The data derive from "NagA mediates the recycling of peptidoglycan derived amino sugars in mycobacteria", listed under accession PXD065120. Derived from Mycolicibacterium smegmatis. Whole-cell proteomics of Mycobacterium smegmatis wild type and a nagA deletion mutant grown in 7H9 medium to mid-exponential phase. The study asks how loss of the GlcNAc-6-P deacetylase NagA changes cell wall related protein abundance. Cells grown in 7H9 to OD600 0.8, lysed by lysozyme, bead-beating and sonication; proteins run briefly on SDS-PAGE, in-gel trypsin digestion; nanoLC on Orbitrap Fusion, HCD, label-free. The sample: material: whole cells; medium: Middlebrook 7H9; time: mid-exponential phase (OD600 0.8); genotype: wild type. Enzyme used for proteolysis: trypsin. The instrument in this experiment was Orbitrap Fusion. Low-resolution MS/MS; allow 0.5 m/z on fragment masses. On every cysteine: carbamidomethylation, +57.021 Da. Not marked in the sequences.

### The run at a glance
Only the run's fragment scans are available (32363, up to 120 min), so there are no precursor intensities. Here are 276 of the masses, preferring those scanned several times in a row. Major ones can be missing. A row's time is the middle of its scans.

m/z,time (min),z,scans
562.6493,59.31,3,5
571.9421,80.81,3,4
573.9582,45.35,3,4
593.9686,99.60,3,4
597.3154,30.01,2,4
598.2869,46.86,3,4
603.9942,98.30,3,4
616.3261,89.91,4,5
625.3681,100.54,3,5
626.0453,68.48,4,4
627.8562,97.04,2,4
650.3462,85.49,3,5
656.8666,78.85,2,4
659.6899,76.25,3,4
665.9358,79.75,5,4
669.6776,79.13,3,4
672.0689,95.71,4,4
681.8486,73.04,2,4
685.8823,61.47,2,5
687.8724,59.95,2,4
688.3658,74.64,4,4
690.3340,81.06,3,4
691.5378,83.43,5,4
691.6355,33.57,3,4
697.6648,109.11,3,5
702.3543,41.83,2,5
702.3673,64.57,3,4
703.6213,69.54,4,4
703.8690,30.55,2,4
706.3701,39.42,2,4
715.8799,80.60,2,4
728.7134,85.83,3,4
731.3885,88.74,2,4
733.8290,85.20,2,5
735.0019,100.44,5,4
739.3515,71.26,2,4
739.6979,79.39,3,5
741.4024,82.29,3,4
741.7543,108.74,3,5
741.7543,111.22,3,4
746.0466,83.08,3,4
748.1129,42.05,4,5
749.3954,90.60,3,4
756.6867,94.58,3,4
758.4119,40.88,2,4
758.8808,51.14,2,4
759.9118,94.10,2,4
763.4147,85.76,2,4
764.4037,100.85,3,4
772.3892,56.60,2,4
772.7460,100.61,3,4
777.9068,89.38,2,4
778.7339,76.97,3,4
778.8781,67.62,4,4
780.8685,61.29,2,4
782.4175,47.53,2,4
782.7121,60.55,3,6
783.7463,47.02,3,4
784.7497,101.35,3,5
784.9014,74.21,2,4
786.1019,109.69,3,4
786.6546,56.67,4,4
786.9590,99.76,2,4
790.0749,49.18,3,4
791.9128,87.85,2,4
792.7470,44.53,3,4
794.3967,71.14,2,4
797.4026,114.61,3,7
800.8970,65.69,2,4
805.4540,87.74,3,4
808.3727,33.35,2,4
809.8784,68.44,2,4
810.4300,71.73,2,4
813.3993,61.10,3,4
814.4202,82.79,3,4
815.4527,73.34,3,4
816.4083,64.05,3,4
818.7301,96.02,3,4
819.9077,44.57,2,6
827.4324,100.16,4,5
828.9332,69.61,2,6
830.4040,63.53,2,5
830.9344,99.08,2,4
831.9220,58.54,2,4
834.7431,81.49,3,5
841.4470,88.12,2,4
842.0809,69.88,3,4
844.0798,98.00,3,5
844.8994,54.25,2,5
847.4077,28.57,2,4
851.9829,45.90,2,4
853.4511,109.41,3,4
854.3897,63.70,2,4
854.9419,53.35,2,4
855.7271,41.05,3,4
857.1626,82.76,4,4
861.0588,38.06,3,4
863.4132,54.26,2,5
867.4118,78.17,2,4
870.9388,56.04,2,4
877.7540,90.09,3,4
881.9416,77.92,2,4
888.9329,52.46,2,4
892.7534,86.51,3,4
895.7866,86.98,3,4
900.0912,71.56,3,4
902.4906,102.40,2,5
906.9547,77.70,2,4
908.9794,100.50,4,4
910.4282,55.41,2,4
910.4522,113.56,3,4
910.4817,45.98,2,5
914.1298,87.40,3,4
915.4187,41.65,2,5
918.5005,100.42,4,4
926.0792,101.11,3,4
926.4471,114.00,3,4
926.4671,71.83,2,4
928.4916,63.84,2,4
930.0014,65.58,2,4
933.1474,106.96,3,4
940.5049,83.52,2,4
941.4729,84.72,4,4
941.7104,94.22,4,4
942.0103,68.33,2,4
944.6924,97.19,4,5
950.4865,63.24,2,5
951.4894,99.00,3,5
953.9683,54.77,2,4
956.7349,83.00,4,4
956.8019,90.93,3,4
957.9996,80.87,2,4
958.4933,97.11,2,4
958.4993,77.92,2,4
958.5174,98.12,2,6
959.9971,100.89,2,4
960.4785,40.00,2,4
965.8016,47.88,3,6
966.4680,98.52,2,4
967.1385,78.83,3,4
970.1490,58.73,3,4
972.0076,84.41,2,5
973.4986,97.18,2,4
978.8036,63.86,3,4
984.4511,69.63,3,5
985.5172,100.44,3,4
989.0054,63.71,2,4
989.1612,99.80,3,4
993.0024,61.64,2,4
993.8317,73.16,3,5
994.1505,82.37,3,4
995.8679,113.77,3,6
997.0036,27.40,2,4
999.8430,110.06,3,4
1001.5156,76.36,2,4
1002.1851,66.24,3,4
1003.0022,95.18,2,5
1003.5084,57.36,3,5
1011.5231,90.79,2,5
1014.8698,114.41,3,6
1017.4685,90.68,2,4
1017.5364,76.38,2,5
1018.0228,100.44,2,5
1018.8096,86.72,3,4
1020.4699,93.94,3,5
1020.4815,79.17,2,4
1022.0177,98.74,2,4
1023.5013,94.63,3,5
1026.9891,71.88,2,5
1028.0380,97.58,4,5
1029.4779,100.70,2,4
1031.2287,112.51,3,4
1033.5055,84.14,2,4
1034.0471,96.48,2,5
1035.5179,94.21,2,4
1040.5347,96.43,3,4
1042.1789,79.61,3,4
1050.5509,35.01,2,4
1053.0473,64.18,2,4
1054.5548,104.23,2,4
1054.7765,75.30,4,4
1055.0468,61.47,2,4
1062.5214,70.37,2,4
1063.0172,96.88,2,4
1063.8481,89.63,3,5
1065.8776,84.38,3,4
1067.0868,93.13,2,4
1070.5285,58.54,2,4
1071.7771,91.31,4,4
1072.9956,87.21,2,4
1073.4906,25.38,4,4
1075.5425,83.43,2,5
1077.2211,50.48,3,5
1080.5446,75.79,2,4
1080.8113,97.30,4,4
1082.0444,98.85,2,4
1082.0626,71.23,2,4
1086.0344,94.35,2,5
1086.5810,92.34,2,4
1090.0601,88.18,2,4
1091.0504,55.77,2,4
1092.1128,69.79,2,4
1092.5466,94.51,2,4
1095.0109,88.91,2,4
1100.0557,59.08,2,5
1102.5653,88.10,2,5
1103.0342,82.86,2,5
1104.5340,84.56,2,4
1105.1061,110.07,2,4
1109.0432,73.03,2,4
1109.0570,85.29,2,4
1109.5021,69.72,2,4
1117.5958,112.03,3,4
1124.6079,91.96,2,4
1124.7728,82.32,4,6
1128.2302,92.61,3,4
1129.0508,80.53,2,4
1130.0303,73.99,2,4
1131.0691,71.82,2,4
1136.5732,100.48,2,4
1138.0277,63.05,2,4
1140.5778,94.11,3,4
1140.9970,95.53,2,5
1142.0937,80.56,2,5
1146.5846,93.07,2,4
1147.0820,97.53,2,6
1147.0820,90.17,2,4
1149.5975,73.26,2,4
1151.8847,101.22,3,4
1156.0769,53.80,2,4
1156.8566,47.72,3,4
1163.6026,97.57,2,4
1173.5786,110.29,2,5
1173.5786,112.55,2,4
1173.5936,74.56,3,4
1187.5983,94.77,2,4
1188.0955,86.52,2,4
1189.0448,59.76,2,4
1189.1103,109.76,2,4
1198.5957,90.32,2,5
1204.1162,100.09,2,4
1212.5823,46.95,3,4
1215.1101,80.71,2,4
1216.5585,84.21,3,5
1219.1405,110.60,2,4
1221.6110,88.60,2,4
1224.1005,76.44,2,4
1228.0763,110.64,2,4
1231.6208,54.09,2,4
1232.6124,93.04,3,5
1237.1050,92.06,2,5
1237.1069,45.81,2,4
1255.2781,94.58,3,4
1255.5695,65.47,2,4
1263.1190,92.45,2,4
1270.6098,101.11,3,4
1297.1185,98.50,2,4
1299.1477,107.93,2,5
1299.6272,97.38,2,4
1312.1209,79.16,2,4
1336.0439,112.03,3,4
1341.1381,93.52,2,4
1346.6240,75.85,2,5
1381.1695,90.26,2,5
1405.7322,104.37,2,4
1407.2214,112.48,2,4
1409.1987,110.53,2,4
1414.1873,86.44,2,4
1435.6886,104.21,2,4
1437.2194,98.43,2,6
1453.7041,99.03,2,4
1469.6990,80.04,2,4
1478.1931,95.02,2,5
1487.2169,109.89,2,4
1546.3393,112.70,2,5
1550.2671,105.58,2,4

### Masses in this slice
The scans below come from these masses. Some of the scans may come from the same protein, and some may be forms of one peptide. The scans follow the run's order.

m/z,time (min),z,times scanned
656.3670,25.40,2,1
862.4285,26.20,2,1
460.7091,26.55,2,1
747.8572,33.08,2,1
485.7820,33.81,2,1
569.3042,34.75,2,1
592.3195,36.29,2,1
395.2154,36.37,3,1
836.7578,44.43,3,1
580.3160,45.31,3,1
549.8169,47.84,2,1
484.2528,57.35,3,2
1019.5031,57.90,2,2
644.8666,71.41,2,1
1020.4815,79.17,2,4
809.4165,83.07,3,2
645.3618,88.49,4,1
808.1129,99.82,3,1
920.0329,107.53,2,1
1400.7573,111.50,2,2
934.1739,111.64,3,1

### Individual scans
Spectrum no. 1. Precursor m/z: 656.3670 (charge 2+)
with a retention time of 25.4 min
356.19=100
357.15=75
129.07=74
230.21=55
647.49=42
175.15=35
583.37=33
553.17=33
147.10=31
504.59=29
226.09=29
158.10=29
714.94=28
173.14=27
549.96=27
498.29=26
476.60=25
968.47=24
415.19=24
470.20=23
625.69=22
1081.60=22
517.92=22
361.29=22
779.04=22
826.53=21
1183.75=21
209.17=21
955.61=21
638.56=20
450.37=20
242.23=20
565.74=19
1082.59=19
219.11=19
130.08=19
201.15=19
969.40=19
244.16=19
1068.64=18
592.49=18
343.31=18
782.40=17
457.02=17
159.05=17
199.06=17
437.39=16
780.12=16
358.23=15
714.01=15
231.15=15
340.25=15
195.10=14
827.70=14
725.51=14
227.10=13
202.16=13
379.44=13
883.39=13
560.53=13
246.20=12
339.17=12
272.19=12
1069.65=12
Fragment assignments:
147.10 y1 +K
361.29 y3 +TL
498.29 y4 +H
725.51 y6 +NL
826.53 y7 +T
955.61 y8 +E
1068.64 y9 +I
1183.75 y10 +D
592.49 y10^2+
244.16 b2 +KD
129.07 y1-H2O
242.23 y2-H2O
343.31 y3-H2O
226.09 b2-H2O
339.17 b3-H2O
340.25 b3-NH3
583.37 b10^2+ or y10-H2O^2+
647.49 precursor-H2O^2+
827.70 y7 isotope
1069.65 y9 isotope
Interpretation: KDIETNLHTLK (prob. 0.99)
Source protein: Oxidoreductase YdbC (MSMEG_2475, A0QV76)

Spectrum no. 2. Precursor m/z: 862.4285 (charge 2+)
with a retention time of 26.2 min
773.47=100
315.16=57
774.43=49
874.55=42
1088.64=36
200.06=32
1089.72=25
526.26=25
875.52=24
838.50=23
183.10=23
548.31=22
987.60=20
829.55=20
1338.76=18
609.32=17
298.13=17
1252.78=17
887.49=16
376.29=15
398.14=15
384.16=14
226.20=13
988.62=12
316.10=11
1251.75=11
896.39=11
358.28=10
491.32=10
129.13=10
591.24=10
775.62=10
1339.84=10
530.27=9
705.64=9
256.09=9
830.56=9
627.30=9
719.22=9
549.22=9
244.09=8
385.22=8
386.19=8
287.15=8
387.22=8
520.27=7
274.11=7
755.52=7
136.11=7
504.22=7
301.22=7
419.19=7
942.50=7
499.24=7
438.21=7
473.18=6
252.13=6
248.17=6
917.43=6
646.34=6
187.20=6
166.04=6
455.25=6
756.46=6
Fragment assignments:
248.17 y2 +TK
376.29 y3 +K
491.32 y4 +D
548.31 y5 +G
773.47 y7 +PQ
874.55 y8 +T
987.60 y9 +L
1088.64 y10 +T
1251.75 y11 +Y
1338.76 y12 +S
705.64 y13^2+ +A
200.06 b2 +AQ
315.16 b3 +D
386.19 b4 +A
473.18 b5 +S
129.13 y1-H2O
530.27 y5-H2O
755.52 y7-H2O
183.10 b2-NH3
298.13 b3-NH3
455.25 b5-H2O
287.15 a3
358.28 y3-H2O or a4
136.11 immonium Y
549.22 y5 isotope
774.43 y7 isotope
875.52 y8 isotope
988.62 y9 isotope
1089.72 y10 isotope
1339.84 y12 isotope
Interpretation: AQDASYTLTPQGDKTK (prob. 0.99)
Source protein: Cyclase/dehydrase (MSMEI_5584, I7GFP2)

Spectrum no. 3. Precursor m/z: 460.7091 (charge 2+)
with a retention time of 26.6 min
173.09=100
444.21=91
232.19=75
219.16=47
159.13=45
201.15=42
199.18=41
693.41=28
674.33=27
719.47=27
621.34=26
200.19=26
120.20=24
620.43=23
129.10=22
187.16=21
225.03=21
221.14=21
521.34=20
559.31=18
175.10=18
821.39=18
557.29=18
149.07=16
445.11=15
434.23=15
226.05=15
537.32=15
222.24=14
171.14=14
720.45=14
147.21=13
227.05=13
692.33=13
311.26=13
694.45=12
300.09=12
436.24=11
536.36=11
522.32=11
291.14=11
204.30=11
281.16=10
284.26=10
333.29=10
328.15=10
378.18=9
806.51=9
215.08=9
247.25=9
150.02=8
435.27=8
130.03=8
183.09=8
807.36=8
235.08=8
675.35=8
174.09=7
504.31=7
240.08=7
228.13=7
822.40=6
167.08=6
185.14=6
Fragment assignments:
175.10 y1 +R
232.19 y2 +G
444.21 y4 +PD
559.31 y5 +D
674.33 y6 +D
821.39 y7 +F
247.25 b2 +VF
219.16 a2
120.20 immonium F
445.11 y4 isotope
675.35 y6 isotope
822.40 y7 isotope
Interpretation: VFDDPDGR (prob. 0.99)
Source protein: Oxidoreductase YdbC (MSMEG_2475, A0QV76)

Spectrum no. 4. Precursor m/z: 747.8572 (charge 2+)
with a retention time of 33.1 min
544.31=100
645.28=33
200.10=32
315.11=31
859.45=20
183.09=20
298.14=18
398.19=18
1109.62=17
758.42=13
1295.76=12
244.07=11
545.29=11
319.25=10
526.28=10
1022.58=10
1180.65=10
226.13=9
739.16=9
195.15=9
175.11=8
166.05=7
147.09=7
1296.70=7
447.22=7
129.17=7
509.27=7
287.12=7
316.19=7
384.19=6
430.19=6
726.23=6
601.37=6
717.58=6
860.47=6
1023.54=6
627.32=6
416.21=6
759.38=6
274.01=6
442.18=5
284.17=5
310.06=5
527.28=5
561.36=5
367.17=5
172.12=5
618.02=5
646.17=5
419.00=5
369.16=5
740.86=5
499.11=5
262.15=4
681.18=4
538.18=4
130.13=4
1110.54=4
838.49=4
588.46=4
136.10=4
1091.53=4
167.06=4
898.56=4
Relative to scan 2, this peptide measures about 229.14 Da lighter. The peaks in common include scan 2's b2 and b3. Moved by the same mass: scan 2's y3 to 147.09 (y1 here), y4 to 262.15 (y2 here), y5 to 319.25 (y3 here), y7 to 544.31 (y5 here), y8 to 645.28 (y6 here).
Fragment assignments:
147.09 y1 +K
262.15 y2 +D
319.25 y3 +G
447.22 y4 +Q
544.31 y5 +P
645.28 y6 +T
758.42 y7 +L
859.45 y8 +T
1022.58 y9 +Y
1109.62 y10 +S
1180.65 y11 +A
1295.76 y12 +D
200.10 b2 +AQ
315.11 b3 +D
129.17 y1-H2O
244.07 y2-H2O
526.28 y5-H2O
627.32 y6-H2O
1091.53 y10-H2O
183.09 b2-NH3
298.14 b3-NH3
369.16 b4-NH3
172.12 a2
287.12 a3
739.16 precursor-H2O^2+
136.10 immonium Y
545.29 y5 isotope
646.17 y6 isotope
759.38 y7 isotope
860.47 y8 isotope
1023.54 y9 isotope
1110.54 y10 isotope
1296.70 y12 isotope
Interpretation: AQDASYTLTPQGDK (prob. 0.99)
Source protein: Cyclase/dehydrase (MSMEI_5584, I7GFP2)

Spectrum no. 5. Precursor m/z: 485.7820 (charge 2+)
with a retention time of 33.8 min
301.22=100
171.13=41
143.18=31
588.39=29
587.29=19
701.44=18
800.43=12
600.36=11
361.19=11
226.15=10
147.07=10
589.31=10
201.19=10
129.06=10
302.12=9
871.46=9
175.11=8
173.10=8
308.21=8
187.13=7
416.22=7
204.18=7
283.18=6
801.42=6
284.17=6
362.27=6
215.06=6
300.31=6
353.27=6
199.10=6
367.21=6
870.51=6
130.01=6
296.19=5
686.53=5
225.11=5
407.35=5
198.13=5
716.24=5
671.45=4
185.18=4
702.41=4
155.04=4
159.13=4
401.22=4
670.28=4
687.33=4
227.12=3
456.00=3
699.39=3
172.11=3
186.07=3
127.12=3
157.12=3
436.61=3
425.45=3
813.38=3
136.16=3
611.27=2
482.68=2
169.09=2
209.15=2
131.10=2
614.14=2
Fragment assignments:
147.07 y1 +K
204.18 y2 +G
301.22 y3 +P
416.22 y4 +D
600.36 y6 +IA
701.44 y7 +T
800.43 y8 +V
871.46 y9 +A
171.13 b2 +VA
129.06 y1-H2O
187.13 y2-NH3
283.18 y3-H2O
353.27 b4-H2O
143.18 a2
702.41 y7 isotope
801.42 y8 isotope
Interpretation: VAVTIADPGK (prob. 0.99)
Source protein: Pyridoxamine 5'-phosphate oxidase-related FMN-binding protein (MSMEI_2722, I7FCE2)

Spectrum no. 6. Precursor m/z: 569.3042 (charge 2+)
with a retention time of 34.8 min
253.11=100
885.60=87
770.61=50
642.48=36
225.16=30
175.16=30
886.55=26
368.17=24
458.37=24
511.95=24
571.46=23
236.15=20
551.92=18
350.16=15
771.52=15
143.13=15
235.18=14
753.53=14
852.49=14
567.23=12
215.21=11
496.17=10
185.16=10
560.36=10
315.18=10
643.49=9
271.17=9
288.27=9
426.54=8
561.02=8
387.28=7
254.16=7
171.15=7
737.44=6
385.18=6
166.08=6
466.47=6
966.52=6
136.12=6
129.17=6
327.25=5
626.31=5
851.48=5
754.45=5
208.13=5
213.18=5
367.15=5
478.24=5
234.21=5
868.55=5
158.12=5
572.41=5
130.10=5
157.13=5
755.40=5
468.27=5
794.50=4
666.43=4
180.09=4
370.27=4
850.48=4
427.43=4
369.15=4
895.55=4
Fragment assignments:
175.16 y1 +R
288.27 y2 +L
387.28 y3 +V
458.37 y4 +A
571.46 y5 +I
642.48 y6 +A
770.61 y7 +Q
885.60 y8 +D
511.95 y9^2+ +H
253.11 b2 +DH
368.17 b3 +D
496.17 b4 +Q
567.23 b5 +A
850.48 b8 +IAV
157.13 y1-H2O
158.12 y1-NH3
271.17 y2-NH3
370.27 y3-NH3
753.53 y7-NH3
868.55 y8-NH3
235.18 b2-H2O
236.15 b2-NH3
350.16 b3-H2O
478.24 b4-H2O
225.16 a2
468.27 a4
560.36 precursor-H2O^2+
369.15 b3 isotope
572.41 y5 isotope
643.49 y6 isotope
754.45 y7-NH3 isotope
771.52 y7 isotope
886.55 y8 isotope
Interpretation: DHDQAIAVLR (prob. 0.99)
Source protein: Oxidoreductase YdbC (MSMEG_2475, A0QV76)

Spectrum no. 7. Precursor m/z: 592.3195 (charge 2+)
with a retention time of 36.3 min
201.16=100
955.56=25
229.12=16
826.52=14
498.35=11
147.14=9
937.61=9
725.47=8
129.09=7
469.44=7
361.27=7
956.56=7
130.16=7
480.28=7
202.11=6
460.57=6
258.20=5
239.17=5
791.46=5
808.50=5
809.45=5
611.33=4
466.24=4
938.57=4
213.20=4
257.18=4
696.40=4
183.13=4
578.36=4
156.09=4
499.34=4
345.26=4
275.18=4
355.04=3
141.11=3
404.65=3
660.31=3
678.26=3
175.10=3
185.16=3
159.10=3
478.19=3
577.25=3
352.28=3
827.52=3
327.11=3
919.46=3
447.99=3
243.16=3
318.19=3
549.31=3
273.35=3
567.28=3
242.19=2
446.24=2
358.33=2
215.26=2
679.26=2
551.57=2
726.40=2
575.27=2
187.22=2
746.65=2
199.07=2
Compared with scan 1, this peptide measures about 128.10 Da lighter. Shared peaks include scan 1's y1, y3, y4, y6, y7 and y8.
Fragment assignments:
147.14 y1 +K
361.27 y3 +TL
498.35 y4 +H
611.33 y5 +L
725.47 y6 +N
826.52 y7 +T
955.56 y8 +E
229.12 b2 +DI
358.33 b3 +E
129.09 y1-H2O
242.19 y2-H2O
243.16 y2-NH3
480.28 y4-H2O
808.50 y7-H2O
937.61 y8-H2O
201.16 a2
499.34 y4 isotope
726.40 y6 isotope
827.52 y7 isotope
956.56 y8 isotope
Interpretation: DIETNLHTLK (prob. 0.99)
Source protein: Oxidoreductase YdbC (MSMEG_2475, A0QV76)

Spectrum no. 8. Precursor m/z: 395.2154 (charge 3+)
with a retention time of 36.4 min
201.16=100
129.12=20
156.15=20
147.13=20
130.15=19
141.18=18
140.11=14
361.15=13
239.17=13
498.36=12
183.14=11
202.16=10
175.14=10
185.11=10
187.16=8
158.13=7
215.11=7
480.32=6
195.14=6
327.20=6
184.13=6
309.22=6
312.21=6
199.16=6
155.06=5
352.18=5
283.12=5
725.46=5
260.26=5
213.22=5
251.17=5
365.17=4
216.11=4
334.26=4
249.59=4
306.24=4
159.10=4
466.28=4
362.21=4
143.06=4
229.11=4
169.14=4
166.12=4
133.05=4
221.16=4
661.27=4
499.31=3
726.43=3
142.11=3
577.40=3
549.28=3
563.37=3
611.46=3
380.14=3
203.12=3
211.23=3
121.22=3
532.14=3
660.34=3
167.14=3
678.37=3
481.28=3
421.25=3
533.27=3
Same neutral mass as scan 7, in a different charge state and at about the same time. Recurring here: that scan's b2, y1, y3, y4, y5 and y6.
Fragment assignments:
147.13 y1 +K
260.26 y2 +L
361.15 y3 +T
498.36 y4 +H
611.46 y5 +L
725.46 y6 +N
229.11 b2 +DI
129.12 y1-H2O
201.16 a2
362.21 y3 isotope
499.31 y4 isotope
Interpretation: DIETNLHTLK (prob. 0.99)
Source protein: Oxidoreductase YdbC (MSMEG_2475, A0QV76)

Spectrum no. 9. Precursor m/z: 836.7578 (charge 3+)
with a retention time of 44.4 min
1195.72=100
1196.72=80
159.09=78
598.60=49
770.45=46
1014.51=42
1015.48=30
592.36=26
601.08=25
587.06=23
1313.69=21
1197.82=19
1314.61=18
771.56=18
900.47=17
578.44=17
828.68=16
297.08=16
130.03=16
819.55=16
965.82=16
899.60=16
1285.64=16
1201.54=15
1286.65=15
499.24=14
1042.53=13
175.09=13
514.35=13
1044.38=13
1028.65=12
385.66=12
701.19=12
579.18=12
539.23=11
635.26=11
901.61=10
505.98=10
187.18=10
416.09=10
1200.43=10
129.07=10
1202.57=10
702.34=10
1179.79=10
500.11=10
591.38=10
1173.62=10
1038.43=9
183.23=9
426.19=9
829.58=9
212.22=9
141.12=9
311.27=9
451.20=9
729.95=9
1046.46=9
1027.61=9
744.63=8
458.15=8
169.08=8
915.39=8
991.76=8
Fragment assignments:
770.45 y6
899.60 y7 +E
1027.61 y8 +Q
514.35 y8^2+
1195.72 y10 +PA
598.60 y10^2+
900.47 b9
1014.51 b10 +N
601.08 b11^2+ +W
1313.69 b12 +L
129.07 a2 or y1-H2O
159.09 immonium W
771.56 y6 isotope
901.61 b9 isotope
1015.48 b10 isotope
1196.72 y10 isotope
1314.61 b12 isotope
Interpretation: VGGTRDDQANWLPAQEPEQLRK (prob. 0.90)
Source protein: Oxidoreductase YdbC (MSMEG_2475, A0QV76)

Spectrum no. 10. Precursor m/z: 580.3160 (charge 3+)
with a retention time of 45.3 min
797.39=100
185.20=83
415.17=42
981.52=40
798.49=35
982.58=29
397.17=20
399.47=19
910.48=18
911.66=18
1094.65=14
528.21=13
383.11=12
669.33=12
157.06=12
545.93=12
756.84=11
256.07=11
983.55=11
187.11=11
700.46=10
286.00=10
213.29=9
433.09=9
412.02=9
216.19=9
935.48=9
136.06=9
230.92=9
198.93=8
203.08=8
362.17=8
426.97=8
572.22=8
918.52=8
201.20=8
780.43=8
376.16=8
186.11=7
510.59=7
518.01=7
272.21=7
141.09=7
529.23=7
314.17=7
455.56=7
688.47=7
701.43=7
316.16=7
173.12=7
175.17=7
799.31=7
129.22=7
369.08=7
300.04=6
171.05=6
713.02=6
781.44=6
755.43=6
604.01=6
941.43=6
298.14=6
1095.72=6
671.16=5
Fragment assignments:
415.17 y4
700.46 y6 +ER
797.39 y7 +P
910.48 y8 +I
981.52 y9 +A
1094.65 y10 +I
433.09 y12^3+ +TT
213.29 b2 +VI
397.17 y4-H2O
780.43 y7-NH3
185.20 a2
399.47 y11^3+ or y7^2+
798.49 y7 isotope
982.58 y9 isotope
1095.72 y10 isotope
Interpretation: VIDDTTIAIPERPGNK (prob. 0.99)
Source protein: Phosphohydrolase (MSMEG_1061, A0QRB9)

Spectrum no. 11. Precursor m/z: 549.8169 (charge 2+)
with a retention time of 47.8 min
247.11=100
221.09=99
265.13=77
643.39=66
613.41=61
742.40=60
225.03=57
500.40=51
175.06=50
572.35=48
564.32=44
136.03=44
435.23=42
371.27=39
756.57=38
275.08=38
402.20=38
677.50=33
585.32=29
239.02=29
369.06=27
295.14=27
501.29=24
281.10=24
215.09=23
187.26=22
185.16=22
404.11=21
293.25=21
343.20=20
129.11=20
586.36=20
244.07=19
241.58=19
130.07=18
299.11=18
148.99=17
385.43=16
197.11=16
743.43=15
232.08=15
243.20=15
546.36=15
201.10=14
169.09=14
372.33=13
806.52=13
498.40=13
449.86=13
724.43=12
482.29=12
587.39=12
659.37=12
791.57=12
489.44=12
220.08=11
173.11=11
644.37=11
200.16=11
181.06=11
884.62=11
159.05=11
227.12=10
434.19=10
Fragment assignments:
175.06 y1 +R
402.20 y3 +NL
501.29 y4 +V
572.35 y5 +A
643.39 y6 +A
756.57 y7 +L
884.62 y8 +Q
500.40 y9^2+ +D
215.09 b2 +VD
343.20 b3 +Q
197.11 b2-H2O
644.37 y6 isotope
Interpretation: VDQLAAVNLR (prob. 0.99)
Source protein: Oxidoreductase YdbC (MSMEG_2475, A0QV76)

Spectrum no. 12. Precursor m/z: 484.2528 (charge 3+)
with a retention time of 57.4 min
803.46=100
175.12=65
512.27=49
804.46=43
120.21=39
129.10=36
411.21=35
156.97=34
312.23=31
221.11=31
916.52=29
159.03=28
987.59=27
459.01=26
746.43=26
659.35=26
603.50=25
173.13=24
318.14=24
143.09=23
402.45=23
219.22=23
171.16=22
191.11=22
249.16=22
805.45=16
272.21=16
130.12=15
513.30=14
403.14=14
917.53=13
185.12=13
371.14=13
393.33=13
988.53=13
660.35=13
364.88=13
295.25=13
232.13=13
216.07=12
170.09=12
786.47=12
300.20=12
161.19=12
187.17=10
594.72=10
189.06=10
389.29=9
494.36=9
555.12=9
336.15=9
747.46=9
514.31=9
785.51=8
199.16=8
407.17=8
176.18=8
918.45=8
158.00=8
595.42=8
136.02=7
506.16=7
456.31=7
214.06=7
Fragment assignments:
175.12 y1 +R
312.23 y2 +H
411.21 y3 +V
512.27 y4 +T
659.35 y5 +F
746.43 y6 +S
803.46 y7 +G
402.45 y7^2+
916.52 y8 +L
459.01 y8^2+
987.59 y9 +A
129.10 b2 +GA
216.07 b3 +S
393.33 y7-H2O^2+ or y3-H2O
494.36 y9^2+ or y4-H2O
120.21 immonium F
513.30 y4 isotope
660.35 y5 isotope
747.46 y6 isotope
804.46 y7 isotope
917.53 y8 isotope
988.53 y9 isotope
Interpretation: GASTFALGSFTVHR (prob. 0.99)
Source protein: Oxidoreductase YdbC (MSMEG_2475, A0QV76)

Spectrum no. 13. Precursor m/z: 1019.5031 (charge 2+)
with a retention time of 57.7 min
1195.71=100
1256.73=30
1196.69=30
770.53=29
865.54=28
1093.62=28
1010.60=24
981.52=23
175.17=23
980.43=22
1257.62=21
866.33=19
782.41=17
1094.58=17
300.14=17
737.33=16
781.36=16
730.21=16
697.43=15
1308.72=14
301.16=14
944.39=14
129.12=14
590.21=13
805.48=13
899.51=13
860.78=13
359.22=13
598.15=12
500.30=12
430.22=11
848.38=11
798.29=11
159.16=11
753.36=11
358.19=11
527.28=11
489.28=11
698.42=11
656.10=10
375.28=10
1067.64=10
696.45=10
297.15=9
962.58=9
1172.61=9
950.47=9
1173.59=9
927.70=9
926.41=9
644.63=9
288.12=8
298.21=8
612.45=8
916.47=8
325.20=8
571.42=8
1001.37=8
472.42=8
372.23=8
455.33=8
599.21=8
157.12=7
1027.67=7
Against scan 9, this peptide measures about 470.26 Da lighter. The peaks in common include that scan's y6, y7, y8 and y10. Moved by the same mass: that scan's b9 to 430.22 (b4 here).
Fragment assignments:
770.53 y6
899.51 y7 +E
1027.67 y8 +Q
1195.71 y10 +PA
1308.72 y11 +L
359.22 b3 +DDQ
430.22 b4 +A
730.21 b6 +NW
129.12 y1-H2O
753.36 y6-NH3
527.28 b5-NH3 or y4-NH3
159.16 immonium W
1196.69 y10 isotope
Interpretation: DDQANWLPAQEPEQLRK (prob. 0.90)
Source protein: Oxidoreductase YdbC (MSMEG_2475, A0QV76)

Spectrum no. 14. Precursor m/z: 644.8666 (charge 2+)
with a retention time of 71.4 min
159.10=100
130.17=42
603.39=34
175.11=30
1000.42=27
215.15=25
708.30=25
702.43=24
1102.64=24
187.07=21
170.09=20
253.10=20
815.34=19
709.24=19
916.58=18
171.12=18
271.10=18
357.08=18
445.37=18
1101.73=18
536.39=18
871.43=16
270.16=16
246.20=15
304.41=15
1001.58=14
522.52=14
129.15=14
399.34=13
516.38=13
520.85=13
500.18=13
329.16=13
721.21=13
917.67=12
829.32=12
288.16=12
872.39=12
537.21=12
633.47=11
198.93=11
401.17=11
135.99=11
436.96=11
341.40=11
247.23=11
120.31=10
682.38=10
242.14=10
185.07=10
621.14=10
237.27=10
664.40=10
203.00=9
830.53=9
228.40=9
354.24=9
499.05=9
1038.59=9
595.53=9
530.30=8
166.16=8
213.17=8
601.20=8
Fragment assignments:
445.37 y4
516.38 y5 +A
603.39 y6 +S
702.43 y7 +V
916.58 y9 +TL
1102.64 y10 +W
595.53 y11^2+ +S
187.07 b2 +VS
129.15 y1-H2O
130.17 y1-NH3
917.67 y9 isotope
Interpretation: VSWTLVSAGQLK (prob. 0.99)
Source protein: Cyclase/dehydrase (MSMEI_5584, I7GFP2)

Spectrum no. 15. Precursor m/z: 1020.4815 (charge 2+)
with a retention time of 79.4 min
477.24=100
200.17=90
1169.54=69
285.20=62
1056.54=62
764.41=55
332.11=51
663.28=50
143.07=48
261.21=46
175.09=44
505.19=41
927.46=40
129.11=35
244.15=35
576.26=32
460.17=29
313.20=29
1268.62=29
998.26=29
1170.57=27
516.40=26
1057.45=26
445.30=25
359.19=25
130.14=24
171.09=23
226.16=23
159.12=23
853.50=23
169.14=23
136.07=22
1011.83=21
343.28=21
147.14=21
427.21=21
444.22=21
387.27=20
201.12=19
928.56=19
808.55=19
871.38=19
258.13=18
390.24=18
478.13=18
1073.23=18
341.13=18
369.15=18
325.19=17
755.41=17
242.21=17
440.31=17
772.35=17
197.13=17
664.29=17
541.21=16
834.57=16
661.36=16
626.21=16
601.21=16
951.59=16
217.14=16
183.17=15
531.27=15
Fragment assignments:
147.14 y1 +K
261.21 y2 +N
390.24 y3 +E
477.24 y4 +S
663.28 y5 +W
764.41 y6 +T
927.46 y7 +Y
1056.54 y8 +E
1169.54 y9 +I
1268.62 y10 +V
143.07 b2 +AA
200.17 b3 +G
313.20 b4 +L
772.35 b8
871.38 b9 +V
129.11 y1-H2O
244.15 y2-NH3
460.17 y4-NH3
626.21 b7-H2O
755.41 b8-NH3
853.50 b9-H2O
285.20 a4
136.07 immonium Y
159.12 immonium W
478.13 y4 isotope
664.29 y5 isotope
928.56 y7 isotope
1057.45 y8 isotope
1170.57 y9 isotope
Interpretation: AAGLTDDQVIEYTWSENK (prob. 0.99)
Source protein: Cyclase/dehydrase (MSMEI_5584, I7GFP2)

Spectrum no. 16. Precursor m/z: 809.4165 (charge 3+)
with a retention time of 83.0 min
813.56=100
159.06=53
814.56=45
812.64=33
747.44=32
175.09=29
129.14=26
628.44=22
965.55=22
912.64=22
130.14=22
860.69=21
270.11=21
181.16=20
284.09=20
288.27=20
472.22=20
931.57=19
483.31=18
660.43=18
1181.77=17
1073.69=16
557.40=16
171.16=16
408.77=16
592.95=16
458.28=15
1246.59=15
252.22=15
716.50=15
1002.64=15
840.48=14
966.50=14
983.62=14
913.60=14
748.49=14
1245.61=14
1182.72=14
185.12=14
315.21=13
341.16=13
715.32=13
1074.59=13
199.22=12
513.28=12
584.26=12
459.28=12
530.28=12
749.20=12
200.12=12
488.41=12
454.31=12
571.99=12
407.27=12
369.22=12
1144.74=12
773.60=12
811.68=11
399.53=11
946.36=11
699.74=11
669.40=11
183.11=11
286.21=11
Fragment assignments:
530.28 y5
315.21 y6^2+ +V
716.50 y7 +S
813.56 y8 +P
407.27 y8^2+
912.64 y9 +V
983.62 y10 +A
1181.77 y12 +PT
715.32 b6
1245.61 b10
129.14 y1-H2O
513.28 y5-NH3
965.55 y10-H2O
185.12 b2-H2O
286.21 b3-H2O
472.22 b4-H2O
175.09 a2
159.06 immonium W
814.56 y8 isotope
913.60 y9 isotope
966.50 y10-H2O isotope
1182.72 y12 isotope
Interpretation: SDTWKPETWNPTAVPSVAQLAK (prob. 0.90)
Source protein: Phosphohydrolase (MSMEG_1061, A0QRB9)

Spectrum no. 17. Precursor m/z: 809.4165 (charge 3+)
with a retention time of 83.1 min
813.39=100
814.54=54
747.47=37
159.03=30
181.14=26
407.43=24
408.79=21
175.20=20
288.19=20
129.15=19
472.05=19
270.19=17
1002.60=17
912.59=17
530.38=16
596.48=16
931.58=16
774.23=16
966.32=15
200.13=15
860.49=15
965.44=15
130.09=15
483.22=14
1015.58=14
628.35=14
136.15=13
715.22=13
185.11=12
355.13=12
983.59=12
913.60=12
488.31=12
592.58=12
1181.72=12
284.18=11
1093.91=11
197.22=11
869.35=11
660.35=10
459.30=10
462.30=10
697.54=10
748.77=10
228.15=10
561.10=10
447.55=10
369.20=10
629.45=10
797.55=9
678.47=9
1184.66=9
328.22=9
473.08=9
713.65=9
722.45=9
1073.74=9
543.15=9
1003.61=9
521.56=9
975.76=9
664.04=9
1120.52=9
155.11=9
Same precursor as scan 16 and at about the same time. Recurring here: that scan's b6, y5, y8, y8^2+, y9, y10 and y12.
Fragment assignments:
459.30 y4
530.38 y5 +A
813.39 y8 +PSV
407.43 y8^2+
912.59 y9 +V
983.59 y10 +A
543.15 y11^2+ +T
1181.72 y12 +P
715.22 b6
722.45 b12^2+
129.15 y1-H2O
200.13 y2-H2O
185.11 b2-H2O
175.20 a2
159.03 immonium W
814.54 y8 isotope
913.60 y9 isotope
Interpretation: SDTWKPETWNPTAVPSVAQLAK (prob. 0.90)
Source protein: Phosphohydrolase (MSMEG_1061, A0QRB9)

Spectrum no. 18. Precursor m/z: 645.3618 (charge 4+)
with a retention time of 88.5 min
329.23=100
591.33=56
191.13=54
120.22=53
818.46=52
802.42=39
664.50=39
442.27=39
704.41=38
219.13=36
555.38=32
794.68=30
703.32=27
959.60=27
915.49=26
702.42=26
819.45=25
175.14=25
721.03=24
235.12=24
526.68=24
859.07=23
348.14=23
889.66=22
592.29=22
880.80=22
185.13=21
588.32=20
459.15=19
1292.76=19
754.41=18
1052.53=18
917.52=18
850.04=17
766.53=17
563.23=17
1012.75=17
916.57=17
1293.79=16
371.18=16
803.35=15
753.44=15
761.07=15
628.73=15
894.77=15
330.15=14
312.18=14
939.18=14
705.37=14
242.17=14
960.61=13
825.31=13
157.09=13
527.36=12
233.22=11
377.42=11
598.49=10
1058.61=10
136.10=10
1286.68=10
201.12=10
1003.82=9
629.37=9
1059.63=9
Fragment assignments:
175.14 y1 +R
329.23 y3 +PG
442.27 y4 +I
555.38 y5 +L
702.42 y6 +F
959.60 y9 +GTV
1058.61 y10 +V
598.49 y11^2+ +H
1292.76 y12 +P
371.18 b3 +RVD
591.33 b5 +GY
704.41 b6 +L
818.46 b7 +N
917.52 b8 +V
1286.68 b11 +LQQ
761.07 b13^2+ +PH
889.66 b16^2+ +VGT
939.18 b17^2+ +V
1012.75 b18^2+ +F
312.18 y3-NH3
120.22 immonium F
136.10 immonium Y
592.29 b5 isotope
705.37 b6 isotope
819.45 b7 isotope
960.61 y9 isotope
1293.79 y12 isotope
Interpretation: RVDGYLNVLQQPHVGTVFLIPGR (prob. 0.99)
Source protein: Phosphohydrolase (MSMEG_1061, A0QRB9)

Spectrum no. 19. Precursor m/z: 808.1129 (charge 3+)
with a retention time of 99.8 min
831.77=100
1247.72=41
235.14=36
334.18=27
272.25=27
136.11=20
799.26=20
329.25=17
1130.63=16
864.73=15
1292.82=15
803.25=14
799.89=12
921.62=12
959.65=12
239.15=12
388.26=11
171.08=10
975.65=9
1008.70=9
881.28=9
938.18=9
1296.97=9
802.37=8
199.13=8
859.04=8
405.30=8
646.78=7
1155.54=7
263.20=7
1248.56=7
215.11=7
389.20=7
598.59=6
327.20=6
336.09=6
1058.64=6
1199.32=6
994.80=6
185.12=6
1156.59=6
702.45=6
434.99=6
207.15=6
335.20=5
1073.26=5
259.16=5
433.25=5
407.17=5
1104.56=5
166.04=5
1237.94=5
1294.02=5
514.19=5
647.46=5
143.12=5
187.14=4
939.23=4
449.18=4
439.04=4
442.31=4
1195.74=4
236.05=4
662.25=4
Compared with scan 18, this peptide measures about 156.10 Da lighter. The peaks in common include scan 18's y3, y4, y6, y9, y10, y11^2+ and y12. Moved by the same mass: scan 18's b7 to 662.25 (b6 here), b11 to 1130.63 (b10 here).
Fragment assignments:
329.25 y3 +PGR
442.31 y4 +I
702.45 y6 +FL
959.65 y9 +GTV
1058.64 y10 +V
1195.74 y11 +H
598.59 y11^2+
1292.82 y12 +P
831.77 y15^2+ +LQQ
881.28 y16^2+ +V
938.18 y17^2+ +N
994.80 y18^2+ +L
272.25 b3 +VDG
662.25 b6 +YLN
1130.63 b10
187.14 a2
136.11 immonium Y
1294.02 y12 isotope
Interpretation: VDGYLNVLQQPHVGTVFLIPGR (prob. 0.99)
Source protein: Phosphohydrolase (MSMEG_1061, A0QRB9)

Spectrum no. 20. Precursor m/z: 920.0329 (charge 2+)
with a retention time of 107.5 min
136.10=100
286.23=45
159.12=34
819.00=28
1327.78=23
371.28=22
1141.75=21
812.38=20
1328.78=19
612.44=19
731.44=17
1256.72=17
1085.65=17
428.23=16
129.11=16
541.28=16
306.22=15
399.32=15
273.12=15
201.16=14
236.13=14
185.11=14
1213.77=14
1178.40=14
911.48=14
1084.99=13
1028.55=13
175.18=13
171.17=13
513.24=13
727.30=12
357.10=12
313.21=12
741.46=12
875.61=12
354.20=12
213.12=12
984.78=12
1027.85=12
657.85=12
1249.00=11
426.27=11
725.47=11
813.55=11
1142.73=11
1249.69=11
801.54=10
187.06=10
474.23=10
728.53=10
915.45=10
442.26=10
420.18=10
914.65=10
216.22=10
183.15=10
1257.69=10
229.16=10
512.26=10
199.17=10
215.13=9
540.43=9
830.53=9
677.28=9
Fragment assignments:
175.18 y1 +R
813.55 y7
914.65 y8 +T
1141.75 y11 +GGL
1256.72 y12 +D
1327.78 y13 +A
171.17 b2 +IG
286.23 b3 +D
399.32 b4 +L
512.26 b5 +L
812.38 b9
371.28 a4
1142.73 y11 isotope
1257.69 y12 isotope
1328.78 y13 isotope
Interpretation: IGDLLADGGLTGELLILR (prob. 0.99)
Source protein: Methyltransferase type 11 (MSMEI_6483, I7GGL6)

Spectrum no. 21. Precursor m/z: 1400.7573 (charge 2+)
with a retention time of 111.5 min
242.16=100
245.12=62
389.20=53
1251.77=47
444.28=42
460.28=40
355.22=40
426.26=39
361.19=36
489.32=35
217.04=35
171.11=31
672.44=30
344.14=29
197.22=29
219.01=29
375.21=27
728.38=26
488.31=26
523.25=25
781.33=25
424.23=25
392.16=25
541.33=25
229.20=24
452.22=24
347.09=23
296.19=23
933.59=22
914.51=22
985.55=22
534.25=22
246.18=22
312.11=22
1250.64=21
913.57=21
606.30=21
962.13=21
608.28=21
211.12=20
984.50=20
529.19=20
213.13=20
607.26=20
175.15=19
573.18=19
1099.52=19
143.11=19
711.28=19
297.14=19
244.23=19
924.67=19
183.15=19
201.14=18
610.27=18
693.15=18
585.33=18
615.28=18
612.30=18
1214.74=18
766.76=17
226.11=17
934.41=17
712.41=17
Fragment assignments:
246.18 y2 +VK
347.09 y3 +T
444.28 y4 +P
615.28 y6 +GN
728.38 y7 +L
924.67 y9 +PV
1250.64 y12 +PDN
171.11 b2 +GI
242.16 b3 +A
389.20 b4 +F
488.31 b5 +V
585.33 b6 +P
229.20 y2-NH3
426.26 y4-H2O
541.33 y5-NH3
143.11 a2
361.19 a4
460.28 a5
Interpretation: GIAFVPFFPLGSAFVPDNPVLGNPTVK (prob. 0.90)
Source protein: Oxidoreductase YdbC (MSMEG_2475, A0QV76)

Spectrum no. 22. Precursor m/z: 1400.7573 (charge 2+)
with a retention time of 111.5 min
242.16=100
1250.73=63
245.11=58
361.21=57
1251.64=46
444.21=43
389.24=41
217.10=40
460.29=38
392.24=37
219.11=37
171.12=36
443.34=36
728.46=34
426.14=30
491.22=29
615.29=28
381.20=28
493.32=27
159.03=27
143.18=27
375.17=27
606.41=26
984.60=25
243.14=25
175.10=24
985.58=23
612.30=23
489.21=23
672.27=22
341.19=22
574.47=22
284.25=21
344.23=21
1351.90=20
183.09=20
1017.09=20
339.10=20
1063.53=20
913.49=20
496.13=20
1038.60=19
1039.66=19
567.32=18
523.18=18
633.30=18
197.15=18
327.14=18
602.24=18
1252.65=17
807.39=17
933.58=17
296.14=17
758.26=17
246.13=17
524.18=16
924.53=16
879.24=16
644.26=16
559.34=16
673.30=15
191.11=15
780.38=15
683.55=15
The same precursor as scan 21 and at about the same time. Recurring here: that scan's b2, b3, b4, y4, y6, y7, y9 and y12.
Fragment assignments:
444.21 y4
615.29 y6 +GN
728.46 y7 +L
924.53 y9 +PV
1038.60 y10 +N
1250.73 y12 +PD
171.12 b2 +GI
242.16 b3 +A
389.24 b4 +F
567.32 b6-H2O
143.18 a2
361.21 a4
460.29 a5
1251.64 y12 isotope
Interpretation: GIAFVPFFPLGSAFVPDNPVLGNPTVK (prob. 0.90)
Source protein: Oxidoreductase YdbC (MSMEG_2475, A0QV76)

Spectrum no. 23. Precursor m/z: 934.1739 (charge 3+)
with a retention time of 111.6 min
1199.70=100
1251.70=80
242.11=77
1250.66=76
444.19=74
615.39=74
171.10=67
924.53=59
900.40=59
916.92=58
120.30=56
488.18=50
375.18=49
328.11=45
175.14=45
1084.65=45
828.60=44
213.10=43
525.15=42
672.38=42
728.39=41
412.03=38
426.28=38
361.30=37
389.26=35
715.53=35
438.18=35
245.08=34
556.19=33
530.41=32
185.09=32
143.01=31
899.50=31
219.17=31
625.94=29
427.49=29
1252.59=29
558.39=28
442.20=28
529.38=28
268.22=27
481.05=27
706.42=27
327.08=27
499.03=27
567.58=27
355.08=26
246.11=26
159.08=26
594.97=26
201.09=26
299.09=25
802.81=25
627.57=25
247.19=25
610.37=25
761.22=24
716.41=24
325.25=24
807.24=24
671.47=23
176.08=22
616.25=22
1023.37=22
The same neutral mass as scan 21, at another charge and at about the same time. Shared peaks include scan 21's b3, b4, b5, y4, y6, y7, y9 and y12.
Fragment assignments:
444.19 y4
558.39 y5 +N
615.39 y6 +G
728.39 y7 +L
924.53 y9 +PV
1250.66 y12 +PDN
625.94 y12^2+
171.10 b2 +GI
242.11 b3 +A
389.26 b4 +F
488.18 b5 +V
1084.65 b21-H2O^2+
143.01 a2
616.25 y6 isotope
Interpretation: GIAFVPFFPLGSAFVPDNPVLGNPTVK (prob. 0.90)
Source protein: Oxidoreductase YdbC (MSMEG_2475, A0QV76)

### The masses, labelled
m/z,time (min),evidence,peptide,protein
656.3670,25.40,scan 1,KDIETNLHTLK,Oxidoreductase YdbC (A0QV76)
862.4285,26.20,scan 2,AQDASYTLTPQGDKTK,Cyclase/dehydrase (I7GFP2)
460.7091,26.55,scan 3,VFDDPDGR,Oxidoreductase YdbC (A0QV76)
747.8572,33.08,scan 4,AQDASYTLTPQGDK,Cyclase/dehydrase (I7GFP2)
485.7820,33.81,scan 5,VAVTIADPGK,Pyridoxamine 5'-phosphate oxidase-related FMN-binding protein (I7FCE2)
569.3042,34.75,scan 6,DHDQAIAVLR,Oxidoreductase YdbC (A0QV76)
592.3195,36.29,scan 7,DIETNLHTLK,Oxidoreductase YdbC (A0QV76)
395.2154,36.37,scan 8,DIETNLHTLK,Oxidoreductase YdbC (A0QV76)
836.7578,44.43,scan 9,VGGTRDDQANWLPAQEPEQLRK,Oxidoreductase YdbC (A0QV76)
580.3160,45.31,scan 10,VIDDTTIAIPERPGNK,Phosphohydrolase (A0QRB9)
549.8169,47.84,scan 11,VDQLAAVNLR,Oxidoreductase YdbC (A0QV76)
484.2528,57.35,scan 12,GASTFALGSFTVHR,Oxidoreductase YdbC (A0QV76)
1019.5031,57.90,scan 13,DDQANWLPAQEPEQLRK,Oxidoreductase YdbC (A0QV76)
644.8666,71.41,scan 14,VSWTLVSAGQLK,Cyclase/dehydrase (I7GFP2)
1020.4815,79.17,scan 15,AAGLTDDQVIEYTWSENK,Cyclase/dehydrase (I7GFP2)
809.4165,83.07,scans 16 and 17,SDTWKPETWNPTAVPSVAQLAK,Phosphohydrolase (A0QRB9)
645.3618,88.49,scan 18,RVDGYLNVLQQPHVGTVFLIPGR,Phosphohydrolase (A0QRB9)
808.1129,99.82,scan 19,VDGYLNVLQQPHVGTVFLIPGR,Phosphohydrolase (A0QRB9)
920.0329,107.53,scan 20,IGDLLADGGLTGELLILR,Methyltransferase type 11 (I7GGL6)
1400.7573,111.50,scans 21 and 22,GIAFVPFFPLGSAFVPDNPVLGNPTVK,Oxidoreductase YdbC (A0QV76)
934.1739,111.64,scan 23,GIAFVPFFPLGSAFVPDNPVLGNPTVK,Oxidoreductase YdbC (A0QV76)

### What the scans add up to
- Scans 1, 3, 6, 7, 8, 9, 11, 12, 13, 21, 22 and 23: 9 peptides of Oxidoreductase YdbC (MSMEG_2475, A0QV76). These scans cover residues 2-15, 34-43, 85-134 and 204-230 of its 284 residues.
- Scans 2, 4, 14 and 15: 4 peptides of Cyclase/dehydrase (MSMEI_5584, I7GFP2). These scans cover residues 58-103 of its 146 residues.
- Scans 10, 16, 17, 18 and 19: 4 peptides of Phosphohydrolase (MSMEG_1061, A0QRB9). These scans cover residues 69-107 and 158-179 of its 204 residues.